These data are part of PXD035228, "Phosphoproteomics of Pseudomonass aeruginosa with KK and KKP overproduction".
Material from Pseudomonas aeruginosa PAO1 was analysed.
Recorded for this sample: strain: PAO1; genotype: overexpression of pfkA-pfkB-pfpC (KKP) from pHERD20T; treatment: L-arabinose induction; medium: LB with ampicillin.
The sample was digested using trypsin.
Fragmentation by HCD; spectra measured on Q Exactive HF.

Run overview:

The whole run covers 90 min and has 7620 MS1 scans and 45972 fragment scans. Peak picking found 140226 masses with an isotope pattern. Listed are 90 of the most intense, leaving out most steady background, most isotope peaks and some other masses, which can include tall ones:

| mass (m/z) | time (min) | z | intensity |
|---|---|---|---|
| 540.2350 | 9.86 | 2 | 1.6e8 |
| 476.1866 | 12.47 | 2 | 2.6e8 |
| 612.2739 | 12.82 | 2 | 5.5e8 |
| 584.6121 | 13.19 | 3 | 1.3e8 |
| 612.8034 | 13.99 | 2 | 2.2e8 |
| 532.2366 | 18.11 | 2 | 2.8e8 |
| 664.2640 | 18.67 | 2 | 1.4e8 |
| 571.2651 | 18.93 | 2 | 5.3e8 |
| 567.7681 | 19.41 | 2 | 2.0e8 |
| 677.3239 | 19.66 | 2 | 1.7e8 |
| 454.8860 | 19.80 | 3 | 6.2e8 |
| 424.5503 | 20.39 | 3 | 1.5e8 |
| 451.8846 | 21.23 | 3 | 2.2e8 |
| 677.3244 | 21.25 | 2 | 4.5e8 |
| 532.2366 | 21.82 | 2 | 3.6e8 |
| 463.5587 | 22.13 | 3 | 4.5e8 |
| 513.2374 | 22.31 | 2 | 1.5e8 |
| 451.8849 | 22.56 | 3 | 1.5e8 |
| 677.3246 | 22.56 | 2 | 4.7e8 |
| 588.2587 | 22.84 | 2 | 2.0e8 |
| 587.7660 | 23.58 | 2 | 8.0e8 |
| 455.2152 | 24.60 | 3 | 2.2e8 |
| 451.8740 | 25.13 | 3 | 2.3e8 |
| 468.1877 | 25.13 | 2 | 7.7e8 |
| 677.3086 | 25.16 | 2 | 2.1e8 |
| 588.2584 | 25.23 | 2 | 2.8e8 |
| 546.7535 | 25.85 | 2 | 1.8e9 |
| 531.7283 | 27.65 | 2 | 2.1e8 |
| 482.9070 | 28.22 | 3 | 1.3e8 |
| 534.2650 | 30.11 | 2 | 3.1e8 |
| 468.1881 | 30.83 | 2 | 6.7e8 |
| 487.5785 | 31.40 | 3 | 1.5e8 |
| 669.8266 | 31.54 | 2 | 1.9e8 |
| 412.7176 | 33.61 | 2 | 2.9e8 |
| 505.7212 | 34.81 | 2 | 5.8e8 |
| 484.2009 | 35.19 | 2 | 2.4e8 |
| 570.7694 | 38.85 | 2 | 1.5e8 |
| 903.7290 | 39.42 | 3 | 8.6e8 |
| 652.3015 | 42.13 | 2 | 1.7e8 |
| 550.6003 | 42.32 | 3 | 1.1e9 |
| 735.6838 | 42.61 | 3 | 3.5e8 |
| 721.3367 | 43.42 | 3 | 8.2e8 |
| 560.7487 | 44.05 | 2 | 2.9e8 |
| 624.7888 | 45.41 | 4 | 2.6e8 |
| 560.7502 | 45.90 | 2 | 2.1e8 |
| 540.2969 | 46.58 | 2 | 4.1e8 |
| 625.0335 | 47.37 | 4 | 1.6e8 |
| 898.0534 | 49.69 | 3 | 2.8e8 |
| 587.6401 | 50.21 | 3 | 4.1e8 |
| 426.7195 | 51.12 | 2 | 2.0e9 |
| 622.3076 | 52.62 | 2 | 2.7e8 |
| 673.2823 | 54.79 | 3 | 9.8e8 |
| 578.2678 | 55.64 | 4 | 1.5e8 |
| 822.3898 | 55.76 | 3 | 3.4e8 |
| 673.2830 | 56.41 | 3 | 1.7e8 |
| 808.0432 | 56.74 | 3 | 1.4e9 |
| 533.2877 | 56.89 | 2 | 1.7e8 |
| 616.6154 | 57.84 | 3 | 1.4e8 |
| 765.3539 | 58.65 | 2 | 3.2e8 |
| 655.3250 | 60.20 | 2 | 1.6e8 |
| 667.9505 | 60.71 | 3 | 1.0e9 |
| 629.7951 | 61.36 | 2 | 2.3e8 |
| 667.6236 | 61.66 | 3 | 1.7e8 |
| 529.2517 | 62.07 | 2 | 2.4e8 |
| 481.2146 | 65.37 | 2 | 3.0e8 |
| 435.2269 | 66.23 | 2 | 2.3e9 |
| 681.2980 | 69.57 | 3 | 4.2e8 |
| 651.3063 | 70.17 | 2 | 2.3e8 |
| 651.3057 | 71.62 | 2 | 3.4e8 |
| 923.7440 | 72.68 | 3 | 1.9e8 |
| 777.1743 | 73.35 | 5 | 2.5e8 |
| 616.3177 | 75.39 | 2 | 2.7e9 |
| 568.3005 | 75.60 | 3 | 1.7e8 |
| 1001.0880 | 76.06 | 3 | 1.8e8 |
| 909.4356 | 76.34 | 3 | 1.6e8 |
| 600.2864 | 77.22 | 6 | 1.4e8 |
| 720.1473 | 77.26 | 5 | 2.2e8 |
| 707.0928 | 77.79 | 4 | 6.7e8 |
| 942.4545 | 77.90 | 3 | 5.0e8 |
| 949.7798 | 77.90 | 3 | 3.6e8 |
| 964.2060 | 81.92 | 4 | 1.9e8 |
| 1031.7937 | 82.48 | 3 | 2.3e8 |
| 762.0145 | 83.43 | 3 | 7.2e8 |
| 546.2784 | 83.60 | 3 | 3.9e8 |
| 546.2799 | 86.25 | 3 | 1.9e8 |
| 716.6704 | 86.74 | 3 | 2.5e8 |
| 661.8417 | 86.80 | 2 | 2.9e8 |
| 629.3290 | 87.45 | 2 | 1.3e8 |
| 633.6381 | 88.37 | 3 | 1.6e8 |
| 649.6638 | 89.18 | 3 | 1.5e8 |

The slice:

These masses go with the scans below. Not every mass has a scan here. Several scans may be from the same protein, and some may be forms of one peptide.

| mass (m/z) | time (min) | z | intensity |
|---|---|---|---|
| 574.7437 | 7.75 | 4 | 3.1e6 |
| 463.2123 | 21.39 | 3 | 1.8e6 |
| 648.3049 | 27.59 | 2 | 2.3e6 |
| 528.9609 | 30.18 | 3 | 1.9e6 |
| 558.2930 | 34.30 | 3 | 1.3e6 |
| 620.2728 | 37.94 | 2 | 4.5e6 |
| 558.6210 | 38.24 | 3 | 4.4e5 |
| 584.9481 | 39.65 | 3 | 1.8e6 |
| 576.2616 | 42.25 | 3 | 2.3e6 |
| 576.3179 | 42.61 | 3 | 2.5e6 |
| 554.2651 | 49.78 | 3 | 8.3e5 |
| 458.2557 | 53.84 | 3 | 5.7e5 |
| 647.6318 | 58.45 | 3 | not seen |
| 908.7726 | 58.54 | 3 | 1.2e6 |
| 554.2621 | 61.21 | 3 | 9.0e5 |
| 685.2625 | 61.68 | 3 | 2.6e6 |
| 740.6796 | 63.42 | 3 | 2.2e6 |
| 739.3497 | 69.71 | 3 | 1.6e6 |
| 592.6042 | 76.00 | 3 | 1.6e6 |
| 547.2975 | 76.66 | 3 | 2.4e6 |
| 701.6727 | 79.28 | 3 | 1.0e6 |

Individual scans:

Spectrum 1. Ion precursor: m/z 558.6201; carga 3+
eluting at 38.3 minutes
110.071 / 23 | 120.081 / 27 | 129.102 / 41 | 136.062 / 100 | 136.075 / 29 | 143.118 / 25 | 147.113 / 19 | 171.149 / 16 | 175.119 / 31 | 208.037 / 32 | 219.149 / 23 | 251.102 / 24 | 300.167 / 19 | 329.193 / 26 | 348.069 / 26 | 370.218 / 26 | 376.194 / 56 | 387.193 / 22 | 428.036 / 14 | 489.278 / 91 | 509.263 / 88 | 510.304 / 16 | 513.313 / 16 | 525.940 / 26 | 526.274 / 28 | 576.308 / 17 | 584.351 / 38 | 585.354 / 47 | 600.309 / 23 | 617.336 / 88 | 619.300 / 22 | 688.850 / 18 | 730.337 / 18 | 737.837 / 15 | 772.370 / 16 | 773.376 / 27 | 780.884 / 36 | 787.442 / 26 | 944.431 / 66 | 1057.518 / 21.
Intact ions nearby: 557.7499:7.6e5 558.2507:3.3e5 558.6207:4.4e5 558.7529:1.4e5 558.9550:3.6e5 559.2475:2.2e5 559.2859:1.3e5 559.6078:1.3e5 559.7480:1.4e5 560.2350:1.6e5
Match: IN[Deamidated]SAKDDAAGLQISNR - fairly high
From: B-type flagellin (fliC, P72151)
Peak identities:
489.278: y4
617.336: y5
944.431: b10
376.194: y3
780.884: y15(2+)
175.119: y1
787.442: y7
600.309: y5-NH3
1057.518: b11
300.167: y5-H2O(2+)
772.370: y15-NH3(2+)

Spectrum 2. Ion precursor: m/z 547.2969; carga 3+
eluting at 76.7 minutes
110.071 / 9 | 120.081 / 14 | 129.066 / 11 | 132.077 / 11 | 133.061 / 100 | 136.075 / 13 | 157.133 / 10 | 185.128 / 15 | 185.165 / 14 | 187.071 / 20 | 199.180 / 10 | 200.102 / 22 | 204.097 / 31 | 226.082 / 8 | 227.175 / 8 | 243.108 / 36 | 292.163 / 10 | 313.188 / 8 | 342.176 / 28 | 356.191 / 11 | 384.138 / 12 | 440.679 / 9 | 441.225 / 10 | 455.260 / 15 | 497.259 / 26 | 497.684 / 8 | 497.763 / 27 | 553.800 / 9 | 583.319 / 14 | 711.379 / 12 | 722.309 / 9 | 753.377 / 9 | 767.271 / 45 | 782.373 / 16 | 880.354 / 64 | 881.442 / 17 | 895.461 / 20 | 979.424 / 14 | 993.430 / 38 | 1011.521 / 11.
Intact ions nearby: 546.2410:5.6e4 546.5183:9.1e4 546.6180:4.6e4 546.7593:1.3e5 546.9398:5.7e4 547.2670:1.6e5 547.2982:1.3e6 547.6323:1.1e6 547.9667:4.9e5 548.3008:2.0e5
Match: NQVLQQAGTAILAQAN - high
From: B-type flagellin (fliC, P72151)
Peak identities:
133.061: y1
243.108: b2
204.097: y2
342.176: b3
187.071: y2-NH3
455.260: b4
583.319: b5
711.379: b6
1011.521: b10
313.188: int. LAQ
226.082: b2-NH3

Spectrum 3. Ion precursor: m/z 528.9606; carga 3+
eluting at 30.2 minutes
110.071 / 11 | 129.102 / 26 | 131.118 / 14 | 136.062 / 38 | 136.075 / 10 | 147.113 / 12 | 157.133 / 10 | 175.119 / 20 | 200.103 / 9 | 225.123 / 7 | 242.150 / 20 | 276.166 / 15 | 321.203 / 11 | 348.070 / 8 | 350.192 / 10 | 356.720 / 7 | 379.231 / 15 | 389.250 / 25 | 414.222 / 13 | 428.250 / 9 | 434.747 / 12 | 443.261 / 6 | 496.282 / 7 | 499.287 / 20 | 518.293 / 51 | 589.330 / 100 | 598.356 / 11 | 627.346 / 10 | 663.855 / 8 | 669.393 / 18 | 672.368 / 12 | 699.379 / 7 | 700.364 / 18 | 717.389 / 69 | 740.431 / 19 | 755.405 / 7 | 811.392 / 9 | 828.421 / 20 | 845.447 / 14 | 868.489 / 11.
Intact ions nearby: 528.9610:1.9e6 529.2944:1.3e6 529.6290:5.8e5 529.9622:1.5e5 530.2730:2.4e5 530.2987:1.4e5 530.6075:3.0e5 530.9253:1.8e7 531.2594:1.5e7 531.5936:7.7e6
Match: LQKEVAAQQAELTR - high
From: B-type flagellin (fliC, P72151)
Peak identities:
589.330: y5
717.389: y6
518.293: y4
389.250: y3
242.150: b2
175.119: y1
499.287: b4
828.421: y7-NH3
740.431: b7
669.393: b6
700.364: y6-NH3
276.166: y2
845.447: y7
414.222: y7-H2O(2+)
434.747: b8(2+)
672.368: y12(2+)
868.489: b8
598.356: b5
350.192: y6-H2O(2+)
200.103: int. AQ
428.250: int. KEVA
663.855: y12-NH3(2+)
225.123: b2-NH3
699.379: y6-H2O

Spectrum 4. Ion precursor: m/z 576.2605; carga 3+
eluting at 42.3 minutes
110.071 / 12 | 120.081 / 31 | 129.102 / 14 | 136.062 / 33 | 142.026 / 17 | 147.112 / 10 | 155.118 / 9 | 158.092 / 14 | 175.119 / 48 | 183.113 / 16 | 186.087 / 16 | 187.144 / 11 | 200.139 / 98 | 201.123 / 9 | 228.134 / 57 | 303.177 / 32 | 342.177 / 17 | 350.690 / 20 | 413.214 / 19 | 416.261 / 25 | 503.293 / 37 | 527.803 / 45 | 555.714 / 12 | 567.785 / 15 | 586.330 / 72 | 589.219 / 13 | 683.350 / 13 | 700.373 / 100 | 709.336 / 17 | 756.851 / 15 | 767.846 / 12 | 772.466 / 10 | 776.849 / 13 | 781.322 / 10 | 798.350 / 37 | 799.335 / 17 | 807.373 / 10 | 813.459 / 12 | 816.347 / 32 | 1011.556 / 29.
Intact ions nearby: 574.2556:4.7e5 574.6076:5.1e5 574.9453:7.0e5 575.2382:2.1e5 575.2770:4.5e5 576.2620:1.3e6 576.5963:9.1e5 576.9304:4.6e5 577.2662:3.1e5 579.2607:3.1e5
Match: NLNASSNDLNT[Phospho]SLQR - fairly high
From: B-type flagellin (fliC, P72151)
Peak identities:
700.373: y6-H3PO4
200.139: a2
586.330: y5-H3PO4
228.134: b2
175.119: y1
798.350: y6
503.293: y4
303.177: y2
816.347: b8
416.261: y3
350.690: y6-H3PO4(2+)
413.214: b4
342.177: b3
186.087: int. NA
183.113: int. SL-H2O
158.092: y1-NH3
813.459: y7-H3PO4
781.322: y6-NH3
201.123: int. SL

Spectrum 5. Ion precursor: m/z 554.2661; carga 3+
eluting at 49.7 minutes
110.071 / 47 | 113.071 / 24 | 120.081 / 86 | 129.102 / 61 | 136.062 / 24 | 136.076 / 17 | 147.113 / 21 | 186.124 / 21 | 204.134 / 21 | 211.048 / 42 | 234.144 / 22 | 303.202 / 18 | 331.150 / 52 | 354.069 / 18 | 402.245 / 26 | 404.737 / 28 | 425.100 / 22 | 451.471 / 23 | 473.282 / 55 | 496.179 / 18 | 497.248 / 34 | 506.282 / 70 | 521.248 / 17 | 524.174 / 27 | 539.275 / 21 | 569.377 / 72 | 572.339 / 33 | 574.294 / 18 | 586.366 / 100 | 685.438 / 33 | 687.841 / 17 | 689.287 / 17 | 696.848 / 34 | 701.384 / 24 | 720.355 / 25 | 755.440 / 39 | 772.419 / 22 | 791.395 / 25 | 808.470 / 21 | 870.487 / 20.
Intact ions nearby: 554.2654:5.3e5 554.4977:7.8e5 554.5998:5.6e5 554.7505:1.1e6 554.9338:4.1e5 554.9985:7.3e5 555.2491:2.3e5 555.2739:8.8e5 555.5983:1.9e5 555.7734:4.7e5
Match: IKDTDFAAET[Phospho]AALSK - fairly high; alternatively IKDTDFAAETAALS[Phospho]K - very low
Positional isomers that this scan does not fully resolve.
From: B-type flagellin (fliC, P72151)
Peak identities (first sequence):
120.081: imm F
129.102: y1-H2O
572.339: y6-H3PO4
720.355: b6
791.395: b7
701.384: y7-H3PO4
234.144: y2
772.419: y8-H3PO4
147.113: y1

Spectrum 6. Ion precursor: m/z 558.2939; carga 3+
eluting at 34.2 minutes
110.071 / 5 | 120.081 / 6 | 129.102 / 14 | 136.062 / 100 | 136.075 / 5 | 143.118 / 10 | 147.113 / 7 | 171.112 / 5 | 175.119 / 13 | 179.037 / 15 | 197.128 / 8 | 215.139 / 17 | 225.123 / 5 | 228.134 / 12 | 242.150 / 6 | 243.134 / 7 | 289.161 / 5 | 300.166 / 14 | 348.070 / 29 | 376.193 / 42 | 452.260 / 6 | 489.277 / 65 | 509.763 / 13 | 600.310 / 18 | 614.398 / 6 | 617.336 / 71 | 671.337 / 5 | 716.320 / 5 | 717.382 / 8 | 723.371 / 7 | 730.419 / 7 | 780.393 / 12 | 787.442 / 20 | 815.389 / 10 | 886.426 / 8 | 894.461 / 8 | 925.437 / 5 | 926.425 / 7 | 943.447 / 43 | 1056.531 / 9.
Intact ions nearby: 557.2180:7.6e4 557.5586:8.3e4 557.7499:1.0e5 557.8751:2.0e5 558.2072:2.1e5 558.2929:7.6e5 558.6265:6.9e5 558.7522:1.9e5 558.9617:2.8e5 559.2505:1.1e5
Relative to scan 1, this peptide measures about 0.98 Da lighter. The peaks in common include that scan's y1, y3, y4, y5 and y7. Shifted by that mass, divided by the ion's charge: scan 1's b10 to 943.447, b11 to 1056.531, y15(2+) to 780.393.
Match: INSAKDDAAGLQISNR - high
From: B-type flagellin (fliC, P72151)
Peak identities:
617.336: y5
489.277: y4
943.447: b10
376.193: y3
787.442: y7
600.310: y5-NH3
300.166: y5-H2O(2+)
175.119: y1
780.393: y15(2+)
228.134: b2
143.118: int. GL-CO
815.389: b8
1056.531: b11
886.426: b9
723.371: y14(2+)
730.419: y6
926.425: b10-NH3
242.150: int. LQ
671.337: y13-NH3(2+)
289.161: y2
925.437: b10-H2O
171.112: int. GL

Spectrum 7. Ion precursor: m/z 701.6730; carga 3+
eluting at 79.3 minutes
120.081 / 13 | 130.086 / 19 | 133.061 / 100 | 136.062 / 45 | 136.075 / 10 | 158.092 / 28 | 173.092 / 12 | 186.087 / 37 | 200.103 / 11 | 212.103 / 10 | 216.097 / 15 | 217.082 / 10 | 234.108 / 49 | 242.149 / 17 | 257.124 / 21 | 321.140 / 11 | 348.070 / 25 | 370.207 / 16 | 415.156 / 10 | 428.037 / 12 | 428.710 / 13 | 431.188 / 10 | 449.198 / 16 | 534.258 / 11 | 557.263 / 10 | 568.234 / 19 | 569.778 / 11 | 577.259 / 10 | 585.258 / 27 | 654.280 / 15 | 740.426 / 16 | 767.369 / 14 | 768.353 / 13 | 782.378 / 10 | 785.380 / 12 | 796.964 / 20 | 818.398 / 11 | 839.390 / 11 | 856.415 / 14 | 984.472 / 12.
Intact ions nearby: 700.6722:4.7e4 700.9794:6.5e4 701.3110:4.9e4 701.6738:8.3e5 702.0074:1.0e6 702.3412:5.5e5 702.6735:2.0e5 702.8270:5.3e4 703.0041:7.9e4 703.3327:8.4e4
Match: NANDGISLAQTAEGALQQSTN - high
From: B-type flagellin (fliC, P72151)
Peak identities:
133.061: y1
234.108: y2
186.087: b2
158.092: a2
585.258: b6
257.124: int. QQ
568.234: b6-NH3
242.149: int. LQ
449.198: y4
370.207: int. LQQ
654.280: b7-H2O
216.097: y2-H2O
856.415: b9
767.369: b8-H2O
768.353: b8-NH3
785.380: b8
173.092: int. TA
984.472: b10
200.103: int. AQ
839.390: b9-NH3
818.398: y8
321.140: y3
557.263: a6
217.082: y2-NH3
415.156: b4
431.188: y4-H2O
577.259: y5

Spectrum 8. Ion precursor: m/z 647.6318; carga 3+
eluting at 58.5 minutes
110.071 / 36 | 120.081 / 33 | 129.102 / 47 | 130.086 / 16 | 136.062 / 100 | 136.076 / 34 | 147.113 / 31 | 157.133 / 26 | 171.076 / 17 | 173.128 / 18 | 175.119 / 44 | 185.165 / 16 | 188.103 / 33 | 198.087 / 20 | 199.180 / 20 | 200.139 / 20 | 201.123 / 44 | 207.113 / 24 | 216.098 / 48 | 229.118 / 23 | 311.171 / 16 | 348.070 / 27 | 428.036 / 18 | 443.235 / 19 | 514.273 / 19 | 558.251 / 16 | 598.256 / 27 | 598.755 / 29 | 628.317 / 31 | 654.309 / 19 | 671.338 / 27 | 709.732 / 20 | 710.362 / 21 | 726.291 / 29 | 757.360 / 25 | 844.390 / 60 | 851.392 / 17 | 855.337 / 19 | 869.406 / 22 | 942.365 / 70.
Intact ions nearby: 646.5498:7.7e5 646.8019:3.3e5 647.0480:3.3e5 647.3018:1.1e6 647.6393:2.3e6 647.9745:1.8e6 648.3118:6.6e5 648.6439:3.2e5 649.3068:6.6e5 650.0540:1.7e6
Match: NTIDNLTNISENAT[Phospho]NAR - high
From: B-type flagellin (fliC, P72151)
Peak identities:
942.365: y8
844.390: y8-H3PO4
216.098: b2
175.119: y1
201.123: int. IS
188.103: a2
628.317: y6-H3PO4
726.291: y6
671.338: b6
757.360: y7-H3PO4
229.118: int. ID
869.406: b8-NH3
198.087: b2-H2O
443.235: y4-H3PO4
855.337: y7
514.273: y5-H3PO4
654.309: b6-NH3
173.128: int. IS-CO
558.251: b5
311.171: b3-H2O

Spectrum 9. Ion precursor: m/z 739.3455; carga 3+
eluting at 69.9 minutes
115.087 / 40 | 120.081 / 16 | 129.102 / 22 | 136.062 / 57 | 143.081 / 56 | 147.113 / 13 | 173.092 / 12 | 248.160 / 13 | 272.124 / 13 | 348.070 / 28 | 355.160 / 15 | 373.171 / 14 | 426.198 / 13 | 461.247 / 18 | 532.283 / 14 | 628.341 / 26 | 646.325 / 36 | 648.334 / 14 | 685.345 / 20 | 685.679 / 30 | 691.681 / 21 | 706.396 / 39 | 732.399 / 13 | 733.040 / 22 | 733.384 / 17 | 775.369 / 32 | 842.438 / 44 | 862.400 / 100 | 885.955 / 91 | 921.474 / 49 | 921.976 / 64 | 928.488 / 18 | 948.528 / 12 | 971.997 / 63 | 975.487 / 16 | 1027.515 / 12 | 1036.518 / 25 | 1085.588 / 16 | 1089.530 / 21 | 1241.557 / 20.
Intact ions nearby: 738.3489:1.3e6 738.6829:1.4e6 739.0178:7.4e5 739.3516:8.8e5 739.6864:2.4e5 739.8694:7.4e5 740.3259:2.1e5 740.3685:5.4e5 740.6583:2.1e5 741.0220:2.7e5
Match: FKNT[Phospho]IDNLTNISENATNAR - fairly high
From: B-type flagellin (fliC, P72151)
Peak identities:
862.400: y8
646.325: y6
775.369: y7
1089.530: y10
1241.557: b10
461.247: y4
928.488: b8-H3PO4
975.487: y9
120.081: imm F
532.283: y5
Probably co-isolated: AAETASGYIQHHLQNLTFGR, charge 3, m/z 738.71; its peaks: b2 143.081, b3 272.124, b4 373.171, y8 948.528, y9 1085.588

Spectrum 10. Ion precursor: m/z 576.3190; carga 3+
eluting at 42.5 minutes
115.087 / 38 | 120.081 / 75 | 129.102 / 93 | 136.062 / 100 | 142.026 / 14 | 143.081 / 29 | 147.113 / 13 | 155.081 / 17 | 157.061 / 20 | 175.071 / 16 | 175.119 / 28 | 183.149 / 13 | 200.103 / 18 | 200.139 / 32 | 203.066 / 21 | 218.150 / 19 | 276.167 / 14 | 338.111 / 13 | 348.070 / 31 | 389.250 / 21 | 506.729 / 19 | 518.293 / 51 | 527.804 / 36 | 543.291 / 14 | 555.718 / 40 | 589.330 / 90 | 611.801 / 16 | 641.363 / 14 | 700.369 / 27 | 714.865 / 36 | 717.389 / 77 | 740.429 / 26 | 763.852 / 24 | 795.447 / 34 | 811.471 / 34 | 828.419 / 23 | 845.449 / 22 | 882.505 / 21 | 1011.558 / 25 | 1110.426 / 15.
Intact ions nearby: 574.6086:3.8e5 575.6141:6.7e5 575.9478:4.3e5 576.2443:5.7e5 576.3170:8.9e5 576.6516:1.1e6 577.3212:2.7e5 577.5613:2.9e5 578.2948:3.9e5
Compared with scan 3, this peptide measures about 142.08 Da heavier. Shared peaks include scan 3's y1, y2, y3, y4, y5, y6 and y7. Shifted by that mass: that scan's b4 to 641.363 (b6 here), b5 to 740.429 (b7 here), b6 to 811.471 (b8 here), b7 to 882.505 (b9 here).
Match: AALQKEVAAQQAELTR - high
From: B-type flagellin (fliC, P72151)
Peak identities:
589.330: y5
717.389: y6
518.293: y4
115.087: a2
811.471: b8
143.081: b2
175.119: y1
700.369: y6-NH3
740.429: b7
828.419: y7-NH3
845.449: y7
882.505: b9
389.250: y3
200.103: int. AQ
641.363: b6
276.167: y2

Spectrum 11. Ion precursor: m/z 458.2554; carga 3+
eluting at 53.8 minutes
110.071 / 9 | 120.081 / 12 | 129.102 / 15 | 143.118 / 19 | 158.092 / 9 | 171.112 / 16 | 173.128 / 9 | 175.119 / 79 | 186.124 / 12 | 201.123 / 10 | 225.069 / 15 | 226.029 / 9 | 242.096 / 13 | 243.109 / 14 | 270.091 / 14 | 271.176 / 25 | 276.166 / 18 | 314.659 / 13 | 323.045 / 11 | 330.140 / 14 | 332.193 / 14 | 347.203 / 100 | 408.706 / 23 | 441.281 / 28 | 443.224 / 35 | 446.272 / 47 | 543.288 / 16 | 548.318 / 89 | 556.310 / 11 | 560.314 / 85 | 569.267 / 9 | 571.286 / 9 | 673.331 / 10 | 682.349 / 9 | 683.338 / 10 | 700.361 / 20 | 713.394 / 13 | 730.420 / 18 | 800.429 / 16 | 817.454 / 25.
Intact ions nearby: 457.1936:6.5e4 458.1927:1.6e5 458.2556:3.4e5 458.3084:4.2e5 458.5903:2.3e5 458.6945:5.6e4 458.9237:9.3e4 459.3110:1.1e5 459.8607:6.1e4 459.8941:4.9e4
Match: LSNQISGLNVATR - high
From: B-type flagellin (fliC, P72151)
Peak identities:
347.203: y3
560.314: y5
175.119: y1
446.272: y4
443.224: b4
817.454: y8
700.361: b7
143.118: int. GL-CO
276.166: y2
730.420: y7
543.288: y5-NH3
171.112: int. GL
800.429: y8-NH3
243.109: int. NQ
330.140: int. SNQ
713.394: y7-NH3
556.310: b5
683.338: b7-NH3
201.123: b2
158.092: y1-NH3
682.349: b7-H2O
173.128: a2

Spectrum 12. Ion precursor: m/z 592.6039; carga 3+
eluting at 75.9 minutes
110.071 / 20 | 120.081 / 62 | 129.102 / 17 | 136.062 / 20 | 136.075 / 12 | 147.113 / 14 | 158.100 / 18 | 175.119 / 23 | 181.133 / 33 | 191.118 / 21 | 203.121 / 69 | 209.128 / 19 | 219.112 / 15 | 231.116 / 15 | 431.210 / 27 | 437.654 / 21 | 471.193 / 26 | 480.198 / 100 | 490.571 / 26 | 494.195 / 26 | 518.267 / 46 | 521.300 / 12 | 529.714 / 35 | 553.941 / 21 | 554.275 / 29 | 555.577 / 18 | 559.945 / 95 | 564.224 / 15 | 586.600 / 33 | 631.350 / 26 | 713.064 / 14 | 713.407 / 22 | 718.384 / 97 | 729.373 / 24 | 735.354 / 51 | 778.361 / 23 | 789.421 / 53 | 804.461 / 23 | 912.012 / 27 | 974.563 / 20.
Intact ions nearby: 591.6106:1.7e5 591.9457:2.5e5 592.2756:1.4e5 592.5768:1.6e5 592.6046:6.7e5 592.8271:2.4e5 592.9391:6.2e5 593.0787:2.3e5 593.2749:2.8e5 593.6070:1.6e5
Match: ALT[Phospho]VNT[Phospho]NIASLNTQR - fairly high
From: B-type flagellin (fliC, P72151)
Peak identities:
718.384: y6
559.945: p-H3PO4(3+)
789.421: y7
518.267: y4
586.600: p-H2O(3+)
631.350: y5
175.119: y1

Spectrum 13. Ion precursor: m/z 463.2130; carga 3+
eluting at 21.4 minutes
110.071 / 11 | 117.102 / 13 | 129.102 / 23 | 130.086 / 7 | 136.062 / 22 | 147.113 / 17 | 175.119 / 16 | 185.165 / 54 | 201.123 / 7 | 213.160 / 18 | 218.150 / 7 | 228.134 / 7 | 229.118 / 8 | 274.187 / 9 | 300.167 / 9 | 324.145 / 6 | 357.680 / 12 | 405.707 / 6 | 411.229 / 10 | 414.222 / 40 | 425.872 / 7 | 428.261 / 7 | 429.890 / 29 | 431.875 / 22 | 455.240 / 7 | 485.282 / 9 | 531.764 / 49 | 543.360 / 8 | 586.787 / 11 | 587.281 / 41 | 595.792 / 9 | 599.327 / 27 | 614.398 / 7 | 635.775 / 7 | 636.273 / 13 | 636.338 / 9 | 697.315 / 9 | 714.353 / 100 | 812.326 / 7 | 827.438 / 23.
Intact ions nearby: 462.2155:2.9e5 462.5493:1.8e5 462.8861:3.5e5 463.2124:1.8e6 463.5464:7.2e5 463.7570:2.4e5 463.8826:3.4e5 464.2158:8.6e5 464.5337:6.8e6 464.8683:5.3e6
Match: VQGS[Phospho]DGKFEAAAK - fairly high
From: B-type flagellin (fliC, P72151)
Peak identities:
531.764: y11-H3PO4(2+)
129.102: y1-H2O
147.113: y1
636.273: y12-NH3(2+)
411.229: y8(2+)
636.338: y6
595.792: y12-H3PO4(2+)
228.134: b2
201.123: y2-NH3
635.775: y12-H2O(2+)
218.150: y2
130.086: y1-NH3

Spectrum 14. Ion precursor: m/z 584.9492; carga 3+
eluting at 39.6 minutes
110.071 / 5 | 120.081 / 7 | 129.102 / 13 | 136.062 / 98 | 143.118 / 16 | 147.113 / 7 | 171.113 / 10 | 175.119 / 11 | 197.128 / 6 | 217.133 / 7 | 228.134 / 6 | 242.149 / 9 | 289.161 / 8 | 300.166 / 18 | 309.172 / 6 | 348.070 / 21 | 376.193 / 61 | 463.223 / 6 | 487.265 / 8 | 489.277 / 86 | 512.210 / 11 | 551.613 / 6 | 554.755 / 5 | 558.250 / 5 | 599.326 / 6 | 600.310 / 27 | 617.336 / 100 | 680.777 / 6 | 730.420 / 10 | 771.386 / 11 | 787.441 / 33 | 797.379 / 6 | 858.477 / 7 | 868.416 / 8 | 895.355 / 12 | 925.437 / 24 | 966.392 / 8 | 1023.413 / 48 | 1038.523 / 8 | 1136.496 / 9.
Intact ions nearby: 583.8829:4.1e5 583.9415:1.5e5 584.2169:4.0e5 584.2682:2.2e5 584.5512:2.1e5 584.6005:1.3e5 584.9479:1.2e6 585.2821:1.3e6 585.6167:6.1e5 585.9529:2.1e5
Against scan 6, the neutral mass is about 79.97 Da heavier. Recurring here: that scan's b2, y1, y2, y3, y4, y5, y6 and y7. Moved by the same mass: scan 6's b8 to 895.355, b9 to 966.392, b10 to 1023.413, b11 to 1136.496.
Match: INS[Phospho]AKDDAAGLQISNR - high
From: B-type flagellin (fliC, P72151)
Peak identities:
617.336: y5
489.277: y4
376.193: y3
1023.413: b10
787.441: y7
600.310: y5-NH3
925.437: b10-H3PO4
300.166: y5-H2O(2+)
143.118: int. GL-CO
895.355: b8
771.386: y15-H3PO4(2+)
512.210: b10(2+)
175.119: y1
730.420: y6
171.113: int. GL
242.149: int. LQ
1136.496: b11
1038.523: b11-H3PO4
868.416: b9-H3PO4
966.392: b9
289.161: y2
858.477: y8
309.172: y5(2+)
797.379: b8-H3PO4
228.134: b2
463.223: b10-H3PO4(2+)
599.326: y5-H2O

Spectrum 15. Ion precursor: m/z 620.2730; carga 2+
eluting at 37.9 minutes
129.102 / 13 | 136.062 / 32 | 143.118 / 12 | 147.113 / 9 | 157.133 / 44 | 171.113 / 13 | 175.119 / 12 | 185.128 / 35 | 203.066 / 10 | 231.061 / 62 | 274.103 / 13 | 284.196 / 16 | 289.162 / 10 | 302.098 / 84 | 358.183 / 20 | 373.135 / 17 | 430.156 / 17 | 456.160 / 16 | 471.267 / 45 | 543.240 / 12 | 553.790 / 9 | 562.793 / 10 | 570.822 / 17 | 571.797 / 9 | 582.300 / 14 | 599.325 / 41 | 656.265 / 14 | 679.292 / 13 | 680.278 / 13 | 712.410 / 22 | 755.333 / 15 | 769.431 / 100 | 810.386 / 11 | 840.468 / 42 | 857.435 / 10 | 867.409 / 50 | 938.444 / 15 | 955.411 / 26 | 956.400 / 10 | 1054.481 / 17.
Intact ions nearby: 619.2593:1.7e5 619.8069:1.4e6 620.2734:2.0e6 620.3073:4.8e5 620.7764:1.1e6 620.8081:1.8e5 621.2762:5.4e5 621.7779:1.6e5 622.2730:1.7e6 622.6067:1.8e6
Match: DDAAGLQIS[Phospho]NR - high
From: B-type flagellin (fliC, P72151)
Peak identities:
769.431: y7-H3PO4
302.098: b3
231.061: b2
867.409: y7
471.267: y4-H3PO4
840.468: y8-H3PO4
599.325: y5-H3PO4
712.410: y6-H3PO4
358.183: y3-H3PO4
430.156: b5
373.135: b4
456.160: y3
938.444: y8
274.103: a3
680.278: y5-NH3
679.292: y5-H2O
171.113: int. GL
175.119: y1
143.118: int. GL-CO
543.240: b6
810.386: y6
289.162: y2
203.066: a2

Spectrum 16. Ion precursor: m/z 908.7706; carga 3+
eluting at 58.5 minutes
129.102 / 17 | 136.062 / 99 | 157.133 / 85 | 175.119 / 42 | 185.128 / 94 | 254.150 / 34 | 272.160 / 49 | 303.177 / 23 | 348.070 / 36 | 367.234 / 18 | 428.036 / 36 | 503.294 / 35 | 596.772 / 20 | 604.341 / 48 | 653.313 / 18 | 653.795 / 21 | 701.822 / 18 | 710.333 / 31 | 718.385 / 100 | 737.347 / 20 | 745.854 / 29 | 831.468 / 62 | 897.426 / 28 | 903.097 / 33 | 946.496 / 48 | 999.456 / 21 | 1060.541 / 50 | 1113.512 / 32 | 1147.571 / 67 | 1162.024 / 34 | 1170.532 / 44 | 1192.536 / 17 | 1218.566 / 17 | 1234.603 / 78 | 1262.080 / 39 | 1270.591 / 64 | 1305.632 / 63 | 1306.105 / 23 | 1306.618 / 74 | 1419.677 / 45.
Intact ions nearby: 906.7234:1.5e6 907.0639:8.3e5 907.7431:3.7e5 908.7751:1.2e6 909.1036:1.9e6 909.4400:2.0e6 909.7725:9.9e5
Relative to scan 4, this peptide measures about 997.53 Da heavier. Shared peaks include that scan's y1, y2 and y4.
Match: NIASLNT[Phospho]QRNLNASSNDLNTSLQR - low; alternatively NIAS[Phospho]LNTQRNLNASSNDLNTSLQR - low
Positional isomers that this scan does not fully resolve.
From: B-type flagellin (fliC, P72151)
Peak identities (first sequence):
718.385: y6
185.128: int. IA
157.133: int. IA-CO
1234.603: y11
1147.571: y10
1305.632: b11
831.468: y7
1060.541: y9
272.160: int. IAS
604.341: y5
946.496: y8
1419.677: b12
175.119: y1
503.294: y4
254.150: int. IAS-H2O
903.097: p-NH3(3+)
1113.512: y19(2+)
710.333: b12(2+)
745.854: b13(2+)
303.177: y2
596.772: b10(2+)
737.347: b13-NH3(2+)
653.313: b11(2+)
701.822: b12-NH3(2+)
1192.536: b10

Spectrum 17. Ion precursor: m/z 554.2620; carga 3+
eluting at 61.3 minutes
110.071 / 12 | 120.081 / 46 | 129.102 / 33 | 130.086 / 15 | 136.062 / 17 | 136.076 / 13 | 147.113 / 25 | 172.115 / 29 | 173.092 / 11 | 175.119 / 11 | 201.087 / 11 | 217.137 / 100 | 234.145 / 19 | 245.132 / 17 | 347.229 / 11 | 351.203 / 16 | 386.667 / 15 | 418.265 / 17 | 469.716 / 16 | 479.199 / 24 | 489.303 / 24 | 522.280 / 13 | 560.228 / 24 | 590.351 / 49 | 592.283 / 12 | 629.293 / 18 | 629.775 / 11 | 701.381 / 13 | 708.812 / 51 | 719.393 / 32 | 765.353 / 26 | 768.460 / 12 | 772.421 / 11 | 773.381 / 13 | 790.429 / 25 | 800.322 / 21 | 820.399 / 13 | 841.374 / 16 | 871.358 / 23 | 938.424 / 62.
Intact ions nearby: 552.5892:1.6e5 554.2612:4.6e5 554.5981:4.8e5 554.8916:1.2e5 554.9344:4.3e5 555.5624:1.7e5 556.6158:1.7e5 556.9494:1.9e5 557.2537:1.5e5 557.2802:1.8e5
Match: IKDT[Phospho]DFAAETAALSK - high
From: B-type flagellin (fliC, P72151)
Peak identities:
590.351: y6
120.081: imm F
129.102: y1-H2O
719.393: y7
765.353: y14-H2O(2+)
790.429: y8
147.113: y1
489.303: y5
871.358: b7
800.322: b6
234.145: y2
418.265: y4
130.086: y1-NH3
701.381: y7-H2O
773.381: b7-H3PO4
347.229: y3
772.421: y8-H2O

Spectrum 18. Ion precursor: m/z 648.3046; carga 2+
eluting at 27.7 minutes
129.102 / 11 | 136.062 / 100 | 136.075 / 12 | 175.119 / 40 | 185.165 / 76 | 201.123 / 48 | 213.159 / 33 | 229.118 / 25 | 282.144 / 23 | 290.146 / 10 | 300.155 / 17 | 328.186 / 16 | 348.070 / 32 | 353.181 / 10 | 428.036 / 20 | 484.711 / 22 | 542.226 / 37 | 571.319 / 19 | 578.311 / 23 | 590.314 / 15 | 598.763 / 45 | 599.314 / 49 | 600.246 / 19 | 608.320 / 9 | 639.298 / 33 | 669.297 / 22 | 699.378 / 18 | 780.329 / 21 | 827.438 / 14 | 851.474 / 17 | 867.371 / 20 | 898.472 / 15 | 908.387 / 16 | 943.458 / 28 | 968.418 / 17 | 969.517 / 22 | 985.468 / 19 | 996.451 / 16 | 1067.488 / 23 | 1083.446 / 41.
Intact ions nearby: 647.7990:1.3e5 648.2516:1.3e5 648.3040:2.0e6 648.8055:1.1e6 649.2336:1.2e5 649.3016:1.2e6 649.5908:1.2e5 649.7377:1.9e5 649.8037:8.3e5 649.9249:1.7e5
Match: EVAAQQAELT[Phospho]R - high
From: B-type flagellin (fliC, P72151)
Peak identities:
599.314: p-H3PO4(2+)
201.123: a2
175.119: y1
639.298: p-H2O(2+)
229.118: b2
282.144: b3-H2O
1067.488: y9
969.517: y9-H3PO4
669.297: y5
780.329: y6-NH3
571.319: y5-H3PO4
699.378: y6-H3PO4
300.155: b3
908.387: y7-NH3
996.451: y8
898.472: y8-H3PO4
827.438: y7-H3PO4
353.181: b4-H2O

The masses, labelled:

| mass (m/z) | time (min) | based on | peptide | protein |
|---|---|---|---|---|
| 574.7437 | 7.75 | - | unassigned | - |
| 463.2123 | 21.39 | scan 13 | VQGS[Phospho]DGKFEAAAK | fliC |
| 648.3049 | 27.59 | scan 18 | EVAAQQAELT[Phospho]R | fliC |
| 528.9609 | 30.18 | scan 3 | LQKEVAAQQAELTR | fliC |
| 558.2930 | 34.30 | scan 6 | INSAKDDAAGLQISNR | fliC |
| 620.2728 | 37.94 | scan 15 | DDAAGLQIS[Phospho]NR | fliC |
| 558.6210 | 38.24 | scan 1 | IN[Deamidated]SAKDDAAGLQISNR | fliC |
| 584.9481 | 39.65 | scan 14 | INS[Phospho]AKDDAAGLQISNR | fliC |
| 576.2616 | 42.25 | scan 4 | NLNASSNDLNT[Phospho]SLQR | fliC |
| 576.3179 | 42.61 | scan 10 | AALQKEVAAQQAELTR | fliC |
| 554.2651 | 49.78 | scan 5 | IKDTDFAAET[Phospho]AALSK (site uncertain) | fliC |
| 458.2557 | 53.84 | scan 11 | LSNQISGLNVATR | fliC |
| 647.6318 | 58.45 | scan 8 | NTIDNLTNISENAT[Phospho]NAR | fliC |
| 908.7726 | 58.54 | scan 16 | NIASLNT[Phospho]QRNLNASSNDLNTSLQR (site uncertain) | fliC |
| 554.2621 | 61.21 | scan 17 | IKDT[Phospho]DFAAETAALSK | fliC |
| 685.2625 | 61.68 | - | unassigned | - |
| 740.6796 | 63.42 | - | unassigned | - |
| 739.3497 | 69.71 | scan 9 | FKNT[Phospho]IDNLTNISENATNAR | fliC |
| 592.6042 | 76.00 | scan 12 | ALT[Phospho]VNT[Phospho]NIASLNTQR | fliC |
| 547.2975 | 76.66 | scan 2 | NQVLQQAGTAILAQAN | fliC |
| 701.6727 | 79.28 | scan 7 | NANDGISLAQTAEGALQQSTN | fliC |

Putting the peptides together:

- Scans 1, 2, 3, 4, 5, 6, 7, 8, 9, 10, 11, 12, 13, 14, 15, 16, 17 and 18: 15 peptides of B-type flagellin (fliC, P72151). These scans cover residues 2-31, 38-87, 110-125, 325-337, 426-444 and 447-477 of its 488 residues.